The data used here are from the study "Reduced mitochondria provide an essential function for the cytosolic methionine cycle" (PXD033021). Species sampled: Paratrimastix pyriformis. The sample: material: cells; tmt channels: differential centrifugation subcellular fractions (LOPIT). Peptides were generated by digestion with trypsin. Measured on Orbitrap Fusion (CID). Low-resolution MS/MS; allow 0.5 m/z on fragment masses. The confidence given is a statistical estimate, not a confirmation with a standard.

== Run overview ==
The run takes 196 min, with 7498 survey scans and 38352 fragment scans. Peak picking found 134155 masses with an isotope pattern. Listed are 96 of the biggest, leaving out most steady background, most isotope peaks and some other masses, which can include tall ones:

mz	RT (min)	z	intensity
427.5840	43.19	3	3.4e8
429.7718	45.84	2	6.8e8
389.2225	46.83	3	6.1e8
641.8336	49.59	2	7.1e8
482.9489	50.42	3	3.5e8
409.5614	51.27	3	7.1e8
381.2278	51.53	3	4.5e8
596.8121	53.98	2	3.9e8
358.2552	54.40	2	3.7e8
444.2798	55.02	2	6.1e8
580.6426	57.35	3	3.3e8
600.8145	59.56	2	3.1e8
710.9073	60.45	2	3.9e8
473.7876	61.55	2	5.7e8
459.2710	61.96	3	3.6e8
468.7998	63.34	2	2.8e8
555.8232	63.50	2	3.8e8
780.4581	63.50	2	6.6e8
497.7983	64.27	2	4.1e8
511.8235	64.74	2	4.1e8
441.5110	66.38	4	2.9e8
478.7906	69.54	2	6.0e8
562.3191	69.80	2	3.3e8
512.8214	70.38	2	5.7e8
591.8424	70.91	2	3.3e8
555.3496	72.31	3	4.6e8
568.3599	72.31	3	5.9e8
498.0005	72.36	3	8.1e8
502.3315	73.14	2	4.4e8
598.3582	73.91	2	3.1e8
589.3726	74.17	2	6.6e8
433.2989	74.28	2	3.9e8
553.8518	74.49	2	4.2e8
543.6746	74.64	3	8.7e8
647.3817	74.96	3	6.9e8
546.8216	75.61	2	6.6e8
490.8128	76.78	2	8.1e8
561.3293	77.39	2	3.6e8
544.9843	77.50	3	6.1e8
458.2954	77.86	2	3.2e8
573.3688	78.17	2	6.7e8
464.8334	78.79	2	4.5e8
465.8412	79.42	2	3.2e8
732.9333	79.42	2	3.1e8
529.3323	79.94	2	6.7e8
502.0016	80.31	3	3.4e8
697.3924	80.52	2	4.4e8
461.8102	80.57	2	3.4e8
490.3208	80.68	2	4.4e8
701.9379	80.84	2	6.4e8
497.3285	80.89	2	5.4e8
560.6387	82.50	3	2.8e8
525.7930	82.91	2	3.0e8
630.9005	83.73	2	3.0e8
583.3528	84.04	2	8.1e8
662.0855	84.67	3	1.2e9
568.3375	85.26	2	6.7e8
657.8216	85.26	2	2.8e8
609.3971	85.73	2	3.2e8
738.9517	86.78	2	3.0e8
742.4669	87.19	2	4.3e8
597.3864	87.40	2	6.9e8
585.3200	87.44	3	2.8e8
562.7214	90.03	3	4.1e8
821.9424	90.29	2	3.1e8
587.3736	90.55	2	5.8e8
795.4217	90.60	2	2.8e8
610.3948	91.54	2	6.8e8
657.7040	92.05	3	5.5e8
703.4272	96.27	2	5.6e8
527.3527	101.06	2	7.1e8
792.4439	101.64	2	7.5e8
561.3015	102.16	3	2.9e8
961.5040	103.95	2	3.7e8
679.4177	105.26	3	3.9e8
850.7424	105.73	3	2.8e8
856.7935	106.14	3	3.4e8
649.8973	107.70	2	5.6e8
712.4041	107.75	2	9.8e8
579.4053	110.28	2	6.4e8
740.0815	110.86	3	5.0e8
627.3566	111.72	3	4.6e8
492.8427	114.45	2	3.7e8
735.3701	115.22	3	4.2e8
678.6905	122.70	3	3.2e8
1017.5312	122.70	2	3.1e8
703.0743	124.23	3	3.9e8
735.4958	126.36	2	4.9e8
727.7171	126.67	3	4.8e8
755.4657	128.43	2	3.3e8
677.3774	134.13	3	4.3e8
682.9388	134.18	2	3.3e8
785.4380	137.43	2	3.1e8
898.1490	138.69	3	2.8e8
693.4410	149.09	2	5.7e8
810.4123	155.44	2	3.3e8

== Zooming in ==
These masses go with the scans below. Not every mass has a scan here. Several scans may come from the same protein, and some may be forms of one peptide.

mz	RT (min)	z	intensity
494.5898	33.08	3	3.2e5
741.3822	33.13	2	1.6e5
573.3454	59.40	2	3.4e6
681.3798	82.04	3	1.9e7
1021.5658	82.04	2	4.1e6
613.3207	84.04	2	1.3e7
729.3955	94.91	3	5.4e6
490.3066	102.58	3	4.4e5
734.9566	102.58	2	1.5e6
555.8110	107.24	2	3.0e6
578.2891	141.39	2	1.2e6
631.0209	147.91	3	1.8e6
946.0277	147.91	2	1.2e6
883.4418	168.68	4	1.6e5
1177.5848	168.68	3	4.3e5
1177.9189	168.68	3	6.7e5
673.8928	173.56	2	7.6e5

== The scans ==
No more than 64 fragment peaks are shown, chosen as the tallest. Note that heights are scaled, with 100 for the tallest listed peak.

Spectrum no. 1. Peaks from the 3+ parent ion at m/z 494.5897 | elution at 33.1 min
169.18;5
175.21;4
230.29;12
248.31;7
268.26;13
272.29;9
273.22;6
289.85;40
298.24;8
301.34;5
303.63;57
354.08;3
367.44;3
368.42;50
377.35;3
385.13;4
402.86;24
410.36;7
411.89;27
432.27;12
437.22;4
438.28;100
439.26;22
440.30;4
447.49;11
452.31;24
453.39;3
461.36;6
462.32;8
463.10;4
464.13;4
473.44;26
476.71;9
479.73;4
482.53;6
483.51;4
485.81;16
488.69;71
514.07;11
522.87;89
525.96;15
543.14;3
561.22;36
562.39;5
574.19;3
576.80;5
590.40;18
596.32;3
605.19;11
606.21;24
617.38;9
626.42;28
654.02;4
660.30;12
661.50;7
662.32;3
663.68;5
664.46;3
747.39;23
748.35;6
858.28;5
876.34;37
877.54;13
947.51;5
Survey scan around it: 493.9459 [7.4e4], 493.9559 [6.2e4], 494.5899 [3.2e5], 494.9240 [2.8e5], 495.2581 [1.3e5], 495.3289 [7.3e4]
Peak labels:
175.21: y1 +R
432.27: y3 +EQ
561.22: y4 +E
660.30: y5 +V
747.39: y6 +S
876.34: y7 +E
947.51: y8 +A
522.87: y9(2+) +P
301.34: b1 +[TMT6plex]-A
438.28: b2 +H
268.26: b3(2+) +P
606.21: b4 +A
303.63: b4(2+)
368.42: b5(2+) +E
411.89: b6(2+) +S
461.36: b7(2+) +V
525.96: b8(2+) +E
590.40: b9(2+) +E
543.14: y4-18
402.86: b6-18(2+)
452.31: b7-18(2+)
410.36: a2
488.69: prec-18(3+)
439.26: b2 iso1
562.39: y4 iso1
748.35: y6 iso1
877.54: y7 iso1
Best candidate: [TMT6plex]-AHPAESVEEQR 99%
Protein: Narbonolide/10-deoxymethynolide synthase PikA1 (PAPYR_8948, A0ABQ8U9J5)

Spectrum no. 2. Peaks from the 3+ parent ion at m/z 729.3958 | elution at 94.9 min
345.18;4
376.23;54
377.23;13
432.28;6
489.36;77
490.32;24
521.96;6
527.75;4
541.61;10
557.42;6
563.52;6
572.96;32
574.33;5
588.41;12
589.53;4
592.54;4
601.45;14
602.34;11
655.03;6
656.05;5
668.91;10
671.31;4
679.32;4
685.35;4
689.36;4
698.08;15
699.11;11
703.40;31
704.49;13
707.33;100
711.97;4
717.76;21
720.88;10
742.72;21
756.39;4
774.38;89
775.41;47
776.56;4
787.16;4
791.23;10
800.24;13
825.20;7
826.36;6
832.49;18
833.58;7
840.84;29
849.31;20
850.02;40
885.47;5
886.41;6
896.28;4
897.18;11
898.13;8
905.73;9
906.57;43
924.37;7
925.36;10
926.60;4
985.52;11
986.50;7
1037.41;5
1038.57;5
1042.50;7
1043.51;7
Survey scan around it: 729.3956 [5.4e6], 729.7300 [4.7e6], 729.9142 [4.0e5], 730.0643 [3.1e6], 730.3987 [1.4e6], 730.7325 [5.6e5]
Peak labels:
376.23: y1 +K[TMT6plex]
489.36: y2 +I
588.41: y3 +V
832.49: y5 +ED
572.96: y8(2+) +PSQ
601.45: y9(2+) +G
707.33: y11(2+) +PN
432.28: b2 +[TMT6plex]-SN[Deamidated]
774.38: b6
985.52: b8 +PN
1042.50: b9 +G
521.96: b9(2+)
800.24: b14(2+)
698.08: y11-18(2+)
756.39: b6-18
668.91: b12-18(2+)
897.18: b16-18(2+)
574.33: a4
703.40: b5 or y4
742.72: y12(2+) or b13(2+)
849.31: b15(2+) or y14(2+)
377.23: y1 iso1
490.32: y2 iso1
589.53: y3 iso1
775.41: b6 iso1
833.58: y5 iso1
986.50: b8 iso1
Best candidate: [TMT6plex]-SN[Deamidated]GLTAPNGPSQEDVIK[TMT6plex] 80%; or [TMT6plex]-SNGLTAPN[Deamidated]GPSQEDVIK[TMT6plex] 10%
Protein: Narbonolide/10-deoxymethynolide synthase PikA1 (PAPYR_8948, A0ABQ8U9J5)

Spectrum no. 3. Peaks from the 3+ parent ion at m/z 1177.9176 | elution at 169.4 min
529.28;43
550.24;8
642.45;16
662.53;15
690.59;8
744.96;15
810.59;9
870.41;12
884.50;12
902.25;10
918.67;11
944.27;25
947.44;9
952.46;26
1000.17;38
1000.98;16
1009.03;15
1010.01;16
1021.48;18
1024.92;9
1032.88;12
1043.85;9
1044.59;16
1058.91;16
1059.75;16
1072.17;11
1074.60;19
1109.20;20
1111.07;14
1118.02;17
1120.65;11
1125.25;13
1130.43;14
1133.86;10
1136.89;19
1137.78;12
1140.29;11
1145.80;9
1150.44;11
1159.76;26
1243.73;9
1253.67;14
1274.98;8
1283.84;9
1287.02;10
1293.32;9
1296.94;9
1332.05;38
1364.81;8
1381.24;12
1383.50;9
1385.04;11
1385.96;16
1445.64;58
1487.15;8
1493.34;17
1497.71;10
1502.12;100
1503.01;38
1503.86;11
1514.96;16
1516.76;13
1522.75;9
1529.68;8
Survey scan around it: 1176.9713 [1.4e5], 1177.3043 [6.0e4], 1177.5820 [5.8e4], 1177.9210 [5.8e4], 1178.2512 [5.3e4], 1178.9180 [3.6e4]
Peak labels:
529.28: y4
642.45: y5 +I
1296.94: y12
1514.96: y14 +MS
1529.68: y27(2+)
902.25: b13(2+)
1009.03: b15(2+) +TL
1074.60: b16(2+) +M
1118.02: b17(2+) +S
1253.67: b20(2+) +GVD
1381.24: b23(2+) +GVV
1445.64: b24(2+) +Q
1502.12: b25(2+) +I
1000.17: b15-18(2+)
1109.20: b17-18(2+)
952.46: b14(2+) or b7-18
1332.05: y23(2+) or b22(2+)
Best candidate: [TMT6plex]-FPGHSNTPEQYWETLMSGVDGVVQIPAWR with an M+1 precursor 85%; or other 15%
Protein: Narbonolide/10-deoxymethynolide synthase PikA1 (PAPYR_8948, A0ABQ8U9J5)

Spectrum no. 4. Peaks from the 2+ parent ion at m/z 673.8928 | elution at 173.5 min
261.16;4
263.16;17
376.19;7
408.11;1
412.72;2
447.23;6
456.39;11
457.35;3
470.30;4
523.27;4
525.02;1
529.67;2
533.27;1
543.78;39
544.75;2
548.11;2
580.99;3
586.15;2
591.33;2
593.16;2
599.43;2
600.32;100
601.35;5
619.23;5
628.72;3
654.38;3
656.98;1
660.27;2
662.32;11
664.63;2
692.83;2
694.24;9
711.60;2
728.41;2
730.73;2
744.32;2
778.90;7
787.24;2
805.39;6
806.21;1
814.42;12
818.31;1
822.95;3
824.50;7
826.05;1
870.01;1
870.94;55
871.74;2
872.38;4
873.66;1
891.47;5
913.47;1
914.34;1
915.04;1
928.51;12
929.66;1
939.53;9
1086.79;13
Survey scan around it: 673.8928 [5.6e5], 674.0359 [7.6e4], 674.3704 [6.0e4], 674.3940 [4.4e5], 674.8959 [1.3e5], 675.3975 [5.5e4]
Peak labels:
261.16: y2 +IE
523.27: y4 +DF
891.47: y8
456.39: b2 +[TMT6plex]-LI
711.60: b5 +PSA
824.50: b6 +I
939.53: b7 +D
1086.79: b8 +F
457.35: b2 iso1
Best candidate: [TMT6plex]-LIPSAIDFIE 85%; or other 15%
Protein: Narbonolide/10-deoxymethynolide synthase PikA1 (PAPYR_8948, A0ABQ8U9J5)

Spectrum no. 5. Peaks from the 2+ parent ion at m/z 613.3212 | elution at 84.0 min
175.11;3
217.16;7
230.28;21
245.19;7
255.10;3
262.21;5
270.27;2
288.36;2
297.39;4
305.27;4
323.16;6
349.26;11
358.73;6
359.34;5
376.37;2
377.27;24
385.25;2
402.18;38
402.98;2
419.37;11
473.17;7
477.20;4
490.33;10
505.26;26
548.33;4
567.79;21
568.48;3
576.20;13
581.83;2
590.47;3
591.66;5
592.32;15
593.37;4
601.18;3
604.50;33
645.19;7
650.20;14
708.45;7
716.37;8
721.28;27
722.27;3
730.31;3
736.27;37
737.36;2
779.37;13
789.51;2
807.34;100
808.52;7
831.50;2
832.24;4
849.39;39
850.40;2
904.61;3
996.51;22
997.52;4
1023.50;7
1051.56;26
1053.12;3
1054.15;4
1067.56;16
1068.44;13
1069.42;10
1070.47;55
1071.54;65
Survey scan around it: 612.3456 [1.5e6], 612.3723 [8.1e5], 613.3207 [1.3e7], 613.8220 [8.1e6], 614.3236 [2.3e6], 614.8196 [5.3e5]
Peak labels:
175.11: y1 +R
419.37: y3 +PF
490.33: y4 +A
650.20: y5 +C[Carbamidomethyl]
721.28: y6 +A
849.39: y7 +Q
377.27: b1 +[TMT6plex]-F
505.26: b2 +Q
576.20: b3 +A
736.27: b4 +C[Carbamidomethyl]
807.34: b5 +A
904.61: b6 +P
1051.56: b7 +F
305.27: y2-17
402.18: y3-17
473.17: y4-17
789.51: b5-18
349.26: a1
477.20: a2
548.33: a3
779.37: a5
1023.50: a7
604.50: prec-18(2+)
722.27: y6 iso1
737.36: b4 iso1
808.52: b5 iso1
850.40: y7 iso1
Best candidate: [TMT6plex]-FQAC[Carbamidomethyl]APFR 99%
Protein: Narbonolide/10-deoxymethynolide synthase PikA1 (PAPYR_8948, A0ABQ8U9J5)

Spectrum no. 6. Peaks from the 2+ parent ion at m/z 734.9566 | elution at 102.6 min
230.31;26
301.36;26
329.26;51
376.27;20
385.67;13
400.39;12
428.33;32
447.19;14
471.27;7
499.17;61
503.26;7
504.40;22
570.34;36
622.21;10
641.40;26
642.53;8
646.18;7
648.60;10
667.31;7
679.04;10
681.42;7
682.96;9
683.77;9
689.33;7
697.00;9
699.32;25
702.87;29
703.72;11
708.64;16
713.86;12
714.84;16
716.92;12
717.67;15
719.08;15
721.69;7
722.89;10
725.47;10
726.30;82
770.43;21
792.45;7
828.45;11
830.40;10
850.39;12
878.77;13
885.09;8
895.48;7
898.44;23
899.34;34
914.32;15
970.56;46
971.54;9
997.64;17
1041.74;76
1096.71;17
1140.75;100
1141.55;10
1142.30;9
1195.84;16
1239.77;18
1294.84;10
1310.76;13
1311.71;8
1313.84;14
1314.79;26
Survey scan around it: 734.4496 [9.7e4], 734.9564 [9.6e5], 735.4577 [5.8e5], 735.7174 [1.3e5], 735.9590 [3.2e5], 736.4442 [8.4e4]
Peak labels:
699.32: y6
828.45: y7 +E
899.34: y8 +A
970.56: y9 +A
1041.74: y10 +A
1140.75: y11 +V
329.26: b1 +[TMT6plex]-V
428.33: b2 +V
499.17: b3 +A
570.34: b4 +A
641.40: b5 +A
770.43: b6 +E
898.44: b7 +Q
997.64: b8 +V
1096.71: b9 +V
1195.84: b10 +V
1294.84: b11 +V
681.42: y6-18
301.36: a1
400.39: a2
471.27: a3
726.30: prec-18(2+)
642.53: b5 iso1
971.54: y9 iso1
Best candidate: [TMT6plex]-VVAAAEQVVVVR 99%
Protein: Narbonolide/10-deoxymethynolide synthase PikA1 (PAPYR_8948, A0ABQ8U9J5)

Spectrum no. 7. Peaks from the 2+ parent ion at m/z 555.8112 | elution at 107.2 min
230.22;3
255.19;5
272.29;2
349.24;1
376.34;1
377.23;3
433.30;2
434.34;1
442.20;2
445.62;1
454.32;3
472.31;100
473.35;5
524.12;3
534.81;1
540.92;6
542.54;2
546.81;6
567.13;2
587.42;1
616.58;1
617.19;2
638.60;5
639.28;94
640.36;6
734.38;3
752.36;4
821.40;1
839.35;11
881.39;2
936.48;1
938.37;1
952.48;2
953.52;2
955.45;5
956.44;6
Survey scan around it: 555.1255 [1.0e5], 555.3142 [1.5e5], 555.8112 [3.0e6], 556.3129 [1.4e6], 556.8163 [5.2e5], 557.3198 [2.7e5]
Peak labels:
272.29: y2 +PR
472.31: y4 +IS
377.23: b1 +[TMT6plex]-F
639.28: b3 +FD
752.36: b4 +I
839.35: b5 +S
936.48: b6 +P
255.19: y2-17
454.32: y4-18
821.40: b5-18
349.24: a1
546.81: prec-18(2+)
473.35: y4 iso1
640.36: b3 iso1
Best candidate: [TMT6plex]-FFDISPR 99%
Protein: Narbonolide/10-deoxymethynolide synthase PikA1 (PAPYR_8948, A0ABQ8U9J5)

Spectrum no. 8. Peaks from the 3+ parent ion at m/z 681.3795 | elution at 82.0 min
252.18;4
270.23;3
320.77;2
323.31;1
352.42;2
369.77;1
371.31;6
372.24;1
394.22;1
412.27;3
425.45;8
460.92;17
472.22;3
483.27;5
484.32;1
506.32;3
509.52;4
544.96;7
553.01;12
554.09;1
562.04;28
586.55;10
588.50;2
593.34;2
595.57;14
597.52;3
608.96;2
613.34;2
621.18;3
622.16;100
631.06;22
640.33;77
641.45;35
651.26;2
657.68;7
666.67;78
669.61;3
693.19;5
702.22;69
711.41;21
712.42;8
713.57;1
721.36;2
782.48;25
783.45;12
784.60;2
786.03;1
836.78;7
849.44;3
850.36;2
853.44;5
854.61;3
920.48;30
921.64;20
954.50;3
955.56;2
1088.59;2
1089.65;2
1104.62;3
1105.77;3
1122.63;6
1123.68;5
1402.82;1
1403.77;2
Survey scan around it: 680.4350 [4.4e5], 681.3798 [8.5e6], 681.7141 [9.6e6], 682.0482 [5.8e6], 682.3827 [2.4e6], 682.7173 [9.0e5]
Peak labels:
371.31: y3 +PVR
472.22: y4 +T
640.33: y6 +PA
711.41: y7 +A
782.48: y8 +A
853.44: y9 +A
954.50: y10 +T
1122.63: y12 +PA
562.04: y12(2+)
597.52: y13(2+) +A
506.32: b2 +[TMT6plex]-YI
593.34: b3 +S
721.36: b4 +Q
849.44: b5 +Q
425.45: b5(2+)
920.48: b6 +A
460.92: b6(2+)
1088.59: b8 +PA
595.57: b9(2+) +T
631.06: b10(2+) +A
666.67: b11(2+) +A
1402.82: b12 +A
702.22: b12(2+)
1104.62: y12-18
553.01: y12-18(2+)
586.55: b9-18(2+)
622.16: b10-18(2+)
372.24: y3 iso1
641.45: y6 iso1
712.42: y7 iso1
783.45: y8 iso1
850.36: b5 iso1
854.61: y9 iso1
921.64: b6 iso1
955.56: y10 iso1
1123.68: y12 iso1
Best candidate: [TMT6plex]-YISQQAPATAAAPATPVR 99%
Protein: Narbonolide/10-deoxymethynolide synthase PikA1 (PAPYR_8948, A0ABQ8U9J5)

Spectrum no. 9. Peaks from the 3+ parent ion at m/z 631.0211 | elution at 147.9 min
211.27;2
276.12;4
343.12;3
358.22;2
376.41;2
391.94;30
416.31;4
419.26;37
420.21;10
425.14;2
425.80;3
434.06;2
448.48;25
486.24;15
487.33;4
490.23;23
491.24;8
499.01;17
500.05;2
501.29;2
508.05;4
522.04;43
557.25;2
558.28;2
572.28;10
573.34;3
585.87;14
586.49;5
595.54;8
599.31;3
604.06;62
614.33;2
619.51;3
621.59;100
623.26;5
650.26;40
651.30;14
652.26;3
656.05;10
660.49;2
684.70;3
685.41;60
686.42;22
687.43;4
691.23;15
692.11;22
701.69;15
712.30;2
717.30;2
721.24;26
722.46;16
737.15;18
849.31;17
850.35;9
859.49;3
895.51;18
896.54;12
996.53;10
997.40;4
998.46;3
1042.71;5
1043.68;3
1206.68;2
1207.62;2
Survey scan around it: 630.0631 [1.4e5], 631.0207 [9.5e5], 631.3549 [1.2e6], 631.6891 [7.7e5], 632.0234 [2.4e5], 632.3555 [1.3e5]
Relative to scan 5, this peptide measures about 665.41 Da heavier. The peaks in common include that scan's y3, y4, y5, y6 and y7. Shifted by that mass: scan 5's b1 to 1042.71 (b8 here).
Peak labels:
419.26: y3 +PFR
490.23: y4 +A
650.26: y5 +C[Carbamidomethyl]
721.24: y6 +A
849.31: y7 +Q
425.14: y7(2+)
996.53: y8 +F
499.01: y8(2+)
604.06: y10(2+) +PL
660.49: y11(2+) +L
501.29: b3 +[TMT6plex]-ASL
572.28: b4 +A
685.41: b5 +L
391.94: b6(2+) +P
895.51: b7 +L
448.48: b7(2+)
1042.71: b8 +F
522.04: b8(2+)
585.87: b9(2+) +Q
621.59: b10(2+) +A
701.69: b11(2+) +C[Carbamidomethyl]
737.15: b12(2+) +A
420.21: y3 iso1
491.24: y4 iso1
573.34: b4 iso1
651.30: y5 iso1
686.42: b5 iso1
850.35: y7 iso1
896.54: b7 iso1
997.40: y8 iso1
1043.68: b8 iso1
Best candidate: [TMT6plex]-ASLALPLFQAC[Carbamidomethyl]APFR 99%
Protein: Narbonolide/10-deoxymethynolide synthase PikA1 (PAPYR_8948, A0ABQ8U9J5)

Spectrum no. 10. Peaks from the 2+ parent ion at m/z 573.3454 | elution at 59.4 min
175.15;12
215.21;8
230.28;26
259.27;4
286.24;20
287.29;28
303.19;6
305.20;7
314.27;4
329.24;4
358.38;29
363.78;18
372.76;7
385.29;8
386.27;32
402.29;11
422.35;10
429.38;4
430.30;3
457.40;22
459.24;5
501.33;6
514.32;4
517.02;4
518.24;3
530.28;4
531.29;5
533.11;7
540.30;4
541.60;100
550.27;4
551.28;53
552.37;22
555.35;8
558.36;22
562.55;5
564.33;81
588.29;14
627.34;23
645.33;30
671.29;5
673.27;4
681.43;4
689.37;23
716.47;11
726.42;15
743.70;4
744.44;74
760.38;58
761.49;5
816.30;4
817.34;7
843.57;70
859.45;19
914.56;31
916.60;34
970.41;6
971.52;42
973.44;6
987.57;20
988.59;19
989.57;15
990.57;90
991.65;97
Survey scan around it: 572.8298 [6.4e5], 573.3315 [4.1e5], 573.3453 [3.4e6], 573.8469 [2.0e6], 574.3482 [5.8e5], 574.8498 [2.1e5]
Peak labels:
175.15: y1 +R
303.19: y3 +AG
402.29: y4 +V
501.33: y5 +V
588.29: y6 +S
689.37: y7 +T
760.38: y8 +A
859.45: y9 +V
287.29: b1 +[TMT6plex]-G
386.27: b2 +V
457.40: b3 +A
558.36: b4 +T
645.33: b5 +S
744.44: b6 +V
843.57: b7 +V
914.56: b8 +A
971.52: b9 +G
385.29: y4-17
671.29: y7-18
540.30: b4-18
627.34: b5-18
726.42: b6-18
259.27: a1
358.38: a2
429.38: a3
530.28: a4
716.47: a6
564.33: prec-18(2+)
761.49: y8 iso1
Best candidate: [TMT6plex]-GVATSVVAGR 99%
Protein: Narbonolide/10-deoxymethynolide synthase PikA1 (PAPYR_8948, A0ABQ8U9J5)

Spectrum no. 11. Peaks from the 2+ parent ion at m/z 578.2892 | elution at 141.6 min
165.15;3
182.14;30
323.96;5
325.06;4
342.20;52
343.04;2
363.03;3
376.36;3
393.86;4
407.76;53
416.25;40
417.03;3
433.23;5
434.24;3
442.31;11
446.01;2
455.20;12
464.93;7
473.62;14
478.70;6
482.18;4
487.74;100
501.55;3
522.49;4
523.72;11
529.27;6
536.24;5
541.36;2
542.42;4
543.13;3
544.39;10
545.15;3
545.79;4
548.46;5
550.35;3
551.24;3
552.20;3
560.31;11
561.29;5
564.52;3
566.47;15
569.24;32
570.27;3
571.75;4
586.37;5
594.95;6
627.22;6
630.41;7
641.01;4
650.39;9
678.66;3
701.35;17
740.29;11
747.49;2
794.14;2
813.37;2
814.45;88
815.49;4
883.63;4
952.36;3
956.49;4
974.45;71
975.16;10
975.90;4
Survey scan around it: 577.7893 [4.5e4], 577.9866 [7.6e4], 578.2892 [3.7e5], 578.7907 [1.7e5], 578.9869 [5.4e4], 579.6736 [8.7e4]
Peak labels:
182.14: y1 +Y
342.20: y2 +C[Carbamidomethyl]
455.20: y3 +L
627.22: y5 +GD
740.29: y6 +I
416.25: b1 +[TMT6plex]-W
529.27: b2 +I
586.37: b3 +G
701.35: b4 +D
814.45: b5 +L
974.45: b6 +C[Carbamidomethyl]
956.49: b6-18
569.24: prec-18(2+)
815.49: b5 iso1
Best candidate: [TMT6plex]-WIGDLC[Carbamidomethyl]Y 50%; or [TMT6plex]-WLGDLC[Carbamidomethyl]Y 50%
Protein: Narbonolide/10-deoxymethynolide synthase PikA1 (PAPYR_8948, A0ABQ8U9J5)

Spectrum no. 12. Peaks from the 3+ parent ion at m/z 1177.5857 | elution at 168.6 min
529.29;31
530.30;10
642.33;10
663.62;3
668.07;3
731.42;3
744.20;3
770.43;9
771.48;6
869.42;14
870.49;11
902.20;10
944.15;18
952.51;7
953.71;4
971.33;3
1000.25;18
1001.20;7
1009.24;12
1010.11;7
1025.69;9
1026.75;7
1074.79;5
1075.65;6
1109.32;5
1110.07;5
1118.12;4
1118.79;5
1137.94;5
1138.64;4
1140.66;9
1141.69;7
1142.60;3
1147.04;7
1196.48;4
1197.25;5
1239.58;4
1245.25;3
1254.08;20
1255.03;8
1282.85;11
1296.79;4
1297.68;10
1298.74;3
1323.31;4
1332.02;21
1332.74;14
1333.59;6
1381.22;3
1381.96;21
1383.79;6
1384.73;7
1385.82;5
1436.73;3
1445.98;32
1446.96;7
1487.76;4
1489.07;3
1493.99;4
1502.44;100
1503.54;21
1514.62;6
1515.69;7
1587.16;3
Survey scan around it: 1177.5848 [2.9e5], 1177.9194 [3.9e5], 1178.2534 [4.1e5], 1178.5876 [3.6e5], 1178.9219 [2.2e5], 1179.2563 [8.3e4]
Peak labels:
529.29: y4
642.33: y5 +I
770.43: y6 +Q
1025.69: y9 +GVV
1140.66: y10 +D
1296.79: y12 +GV
1383.79: y13 +S
1487.76: b11
902.20: b13(2+) +WE
1009.24: b15(2+) +TL
1118.12: b17(2+) +MS
1254.08: b20(2+) +GVD
1381.22: b23(2+) +GVV
1000.25: b15-18(2+)
869.42: b6 or y7
1332.02: y23(2+) or b22(2+)
530.30: y4 iso1
771.48: y6 iso1
1026.75: y9 iso1
1141.69: y10 iso1
Best candidate: [TMT6plex]-FPGHSNTPEQYWETLMSGVDGVVQIPAWR 99%
Protein: Narbonolide/10-deoxymethynolide synthase PikA1 (PAPYR_8948, A0ABQ8U9J5)

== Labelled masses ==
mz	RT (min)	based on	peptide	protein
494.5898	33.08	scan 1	[TMT6plex]-AHPAESVEEQR	Narbonolide/10-deoxymethynolide synthase PikA1 (A0ABQ8U9J5)
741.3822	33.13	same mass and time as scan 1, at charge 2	[TMT6plex]-AHPAESVEEQR	Narbonolide/10-deoxymethynolide synthase PikA1 (A0ABQ8U9J5)
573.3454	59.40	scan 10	[TMT6plex]-GVATSVVAGR	Narbonolide/10-deoxymethynolide synthase PikA1 (A0ABQ8U9J5)
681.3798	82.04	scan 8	[TMT6plex]-YISQQAPATAAAPATPVR	Narbonolide/10-deoxymethynolide synthase PikA1 (A0ABQ8U9J5)
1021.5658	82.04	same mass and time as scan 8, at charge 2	[TMT6plex]-YISQQAPATAAAPATPVR	Narbonolide/10-deoxymethynolide synthase PikA1 (A0ABQ8U9J5)
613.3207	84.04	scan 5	[TMT6plex]-FQAC[Carbamidomethyl]APFR	Narbonolide/10-deoxymethynolide synthase PikA1 (A0ABQ8U9J5)
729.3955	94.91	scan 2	[TMT6plex]-SN[Deamidated]GLTAPNGPSQEDVIK[TMT6plex] (site uncertain)	Narbonolide/10-deoxymethynolide synthase PikA1 (A0ABQ8U9J5)
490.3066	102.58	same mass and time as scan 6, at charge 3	[TMT6plex]-VVAAAEQVVVVR	Narbonolide/10-deoxymethynolide synthase PikA1 (A0ABQ8U9J5)
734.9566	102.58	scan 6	[TMT6plex]-VVAAAEQVVVVR	Narbonolide/10-deoxymethynolide synthase PikA1 (A0ABQ8U9J5)
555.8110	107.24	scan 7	[TMT6plex]-FFDISPR	Narbonolide/10-deoxymethynolide synthase PikA1 (A0ABQ8U9J5)
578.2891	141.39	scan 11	[TMT6plex]-WIGDLC[Carbamidomethyl]Y (I or L uncertain)	Narbonolide/10-deoxymethynolide synthase PikA1 (A0ABQ8U9J5)
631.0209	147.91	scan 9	[TMT6plex]-ASLALPLFQAC[Carbamidomethyl]APFR	Narbonolide/10-deoxymethynolide synthase PikA1 (A0ABQ8U9J5)
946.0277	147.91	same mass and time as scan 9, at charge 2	[TMT6plex]-ASLALPLFQAC[Carbamidomethyl]APFR	Narbonolide/10-deoxymethynolide synthase PikA1 (A0ABQ8U9J5)
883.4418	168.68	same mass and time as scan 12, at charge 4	[TMT6plex]-FPGHSNTPEQYWETLMSGVDGVVQIPAWR	Narbonolide/10-deoxymethynolide synthase PikA1 (A0ABQ8U9J5)
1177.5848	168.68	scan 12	[TMT6plex]-FPGHSNTPEQYWETLMSGVDGVVQIPAWR	Narbonolide/10-deoxymethynolide synthase PikA1 (A0ABQ8U9J5)
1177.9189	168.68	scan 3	[TMT6plex]-FPGHSNTPEQYWETLMSGVDGVVQIPAWR with an M+1 precursor	Narbonolide/10-deoxymethynolide synthase PikA1 (A0ABQ8U9J5)
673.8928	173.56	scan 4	[TMT6plex]-LIPSAIDFIE	Narbonolide/10-deoxymethynolide synthase PikA1 (A0ABQ8U9J5)

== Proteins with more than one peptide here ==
- Scans 1, 2, 3, 4, 5, 6, 7, 8, 9, 10, 11 and 12: 11 peptides of Narbonolide/10-deoxymethynolide synthase PikA1 (PAPYR_8948, A0ABQ8U9J5). These scans cover residues 5125-5142, 5212-5240, 5279-5285, 5347-5356, 5474-5490, 5498-5507, 5675-5685, 5687-5693, 5764-5778 and 6122-6133 of its 17079 residues.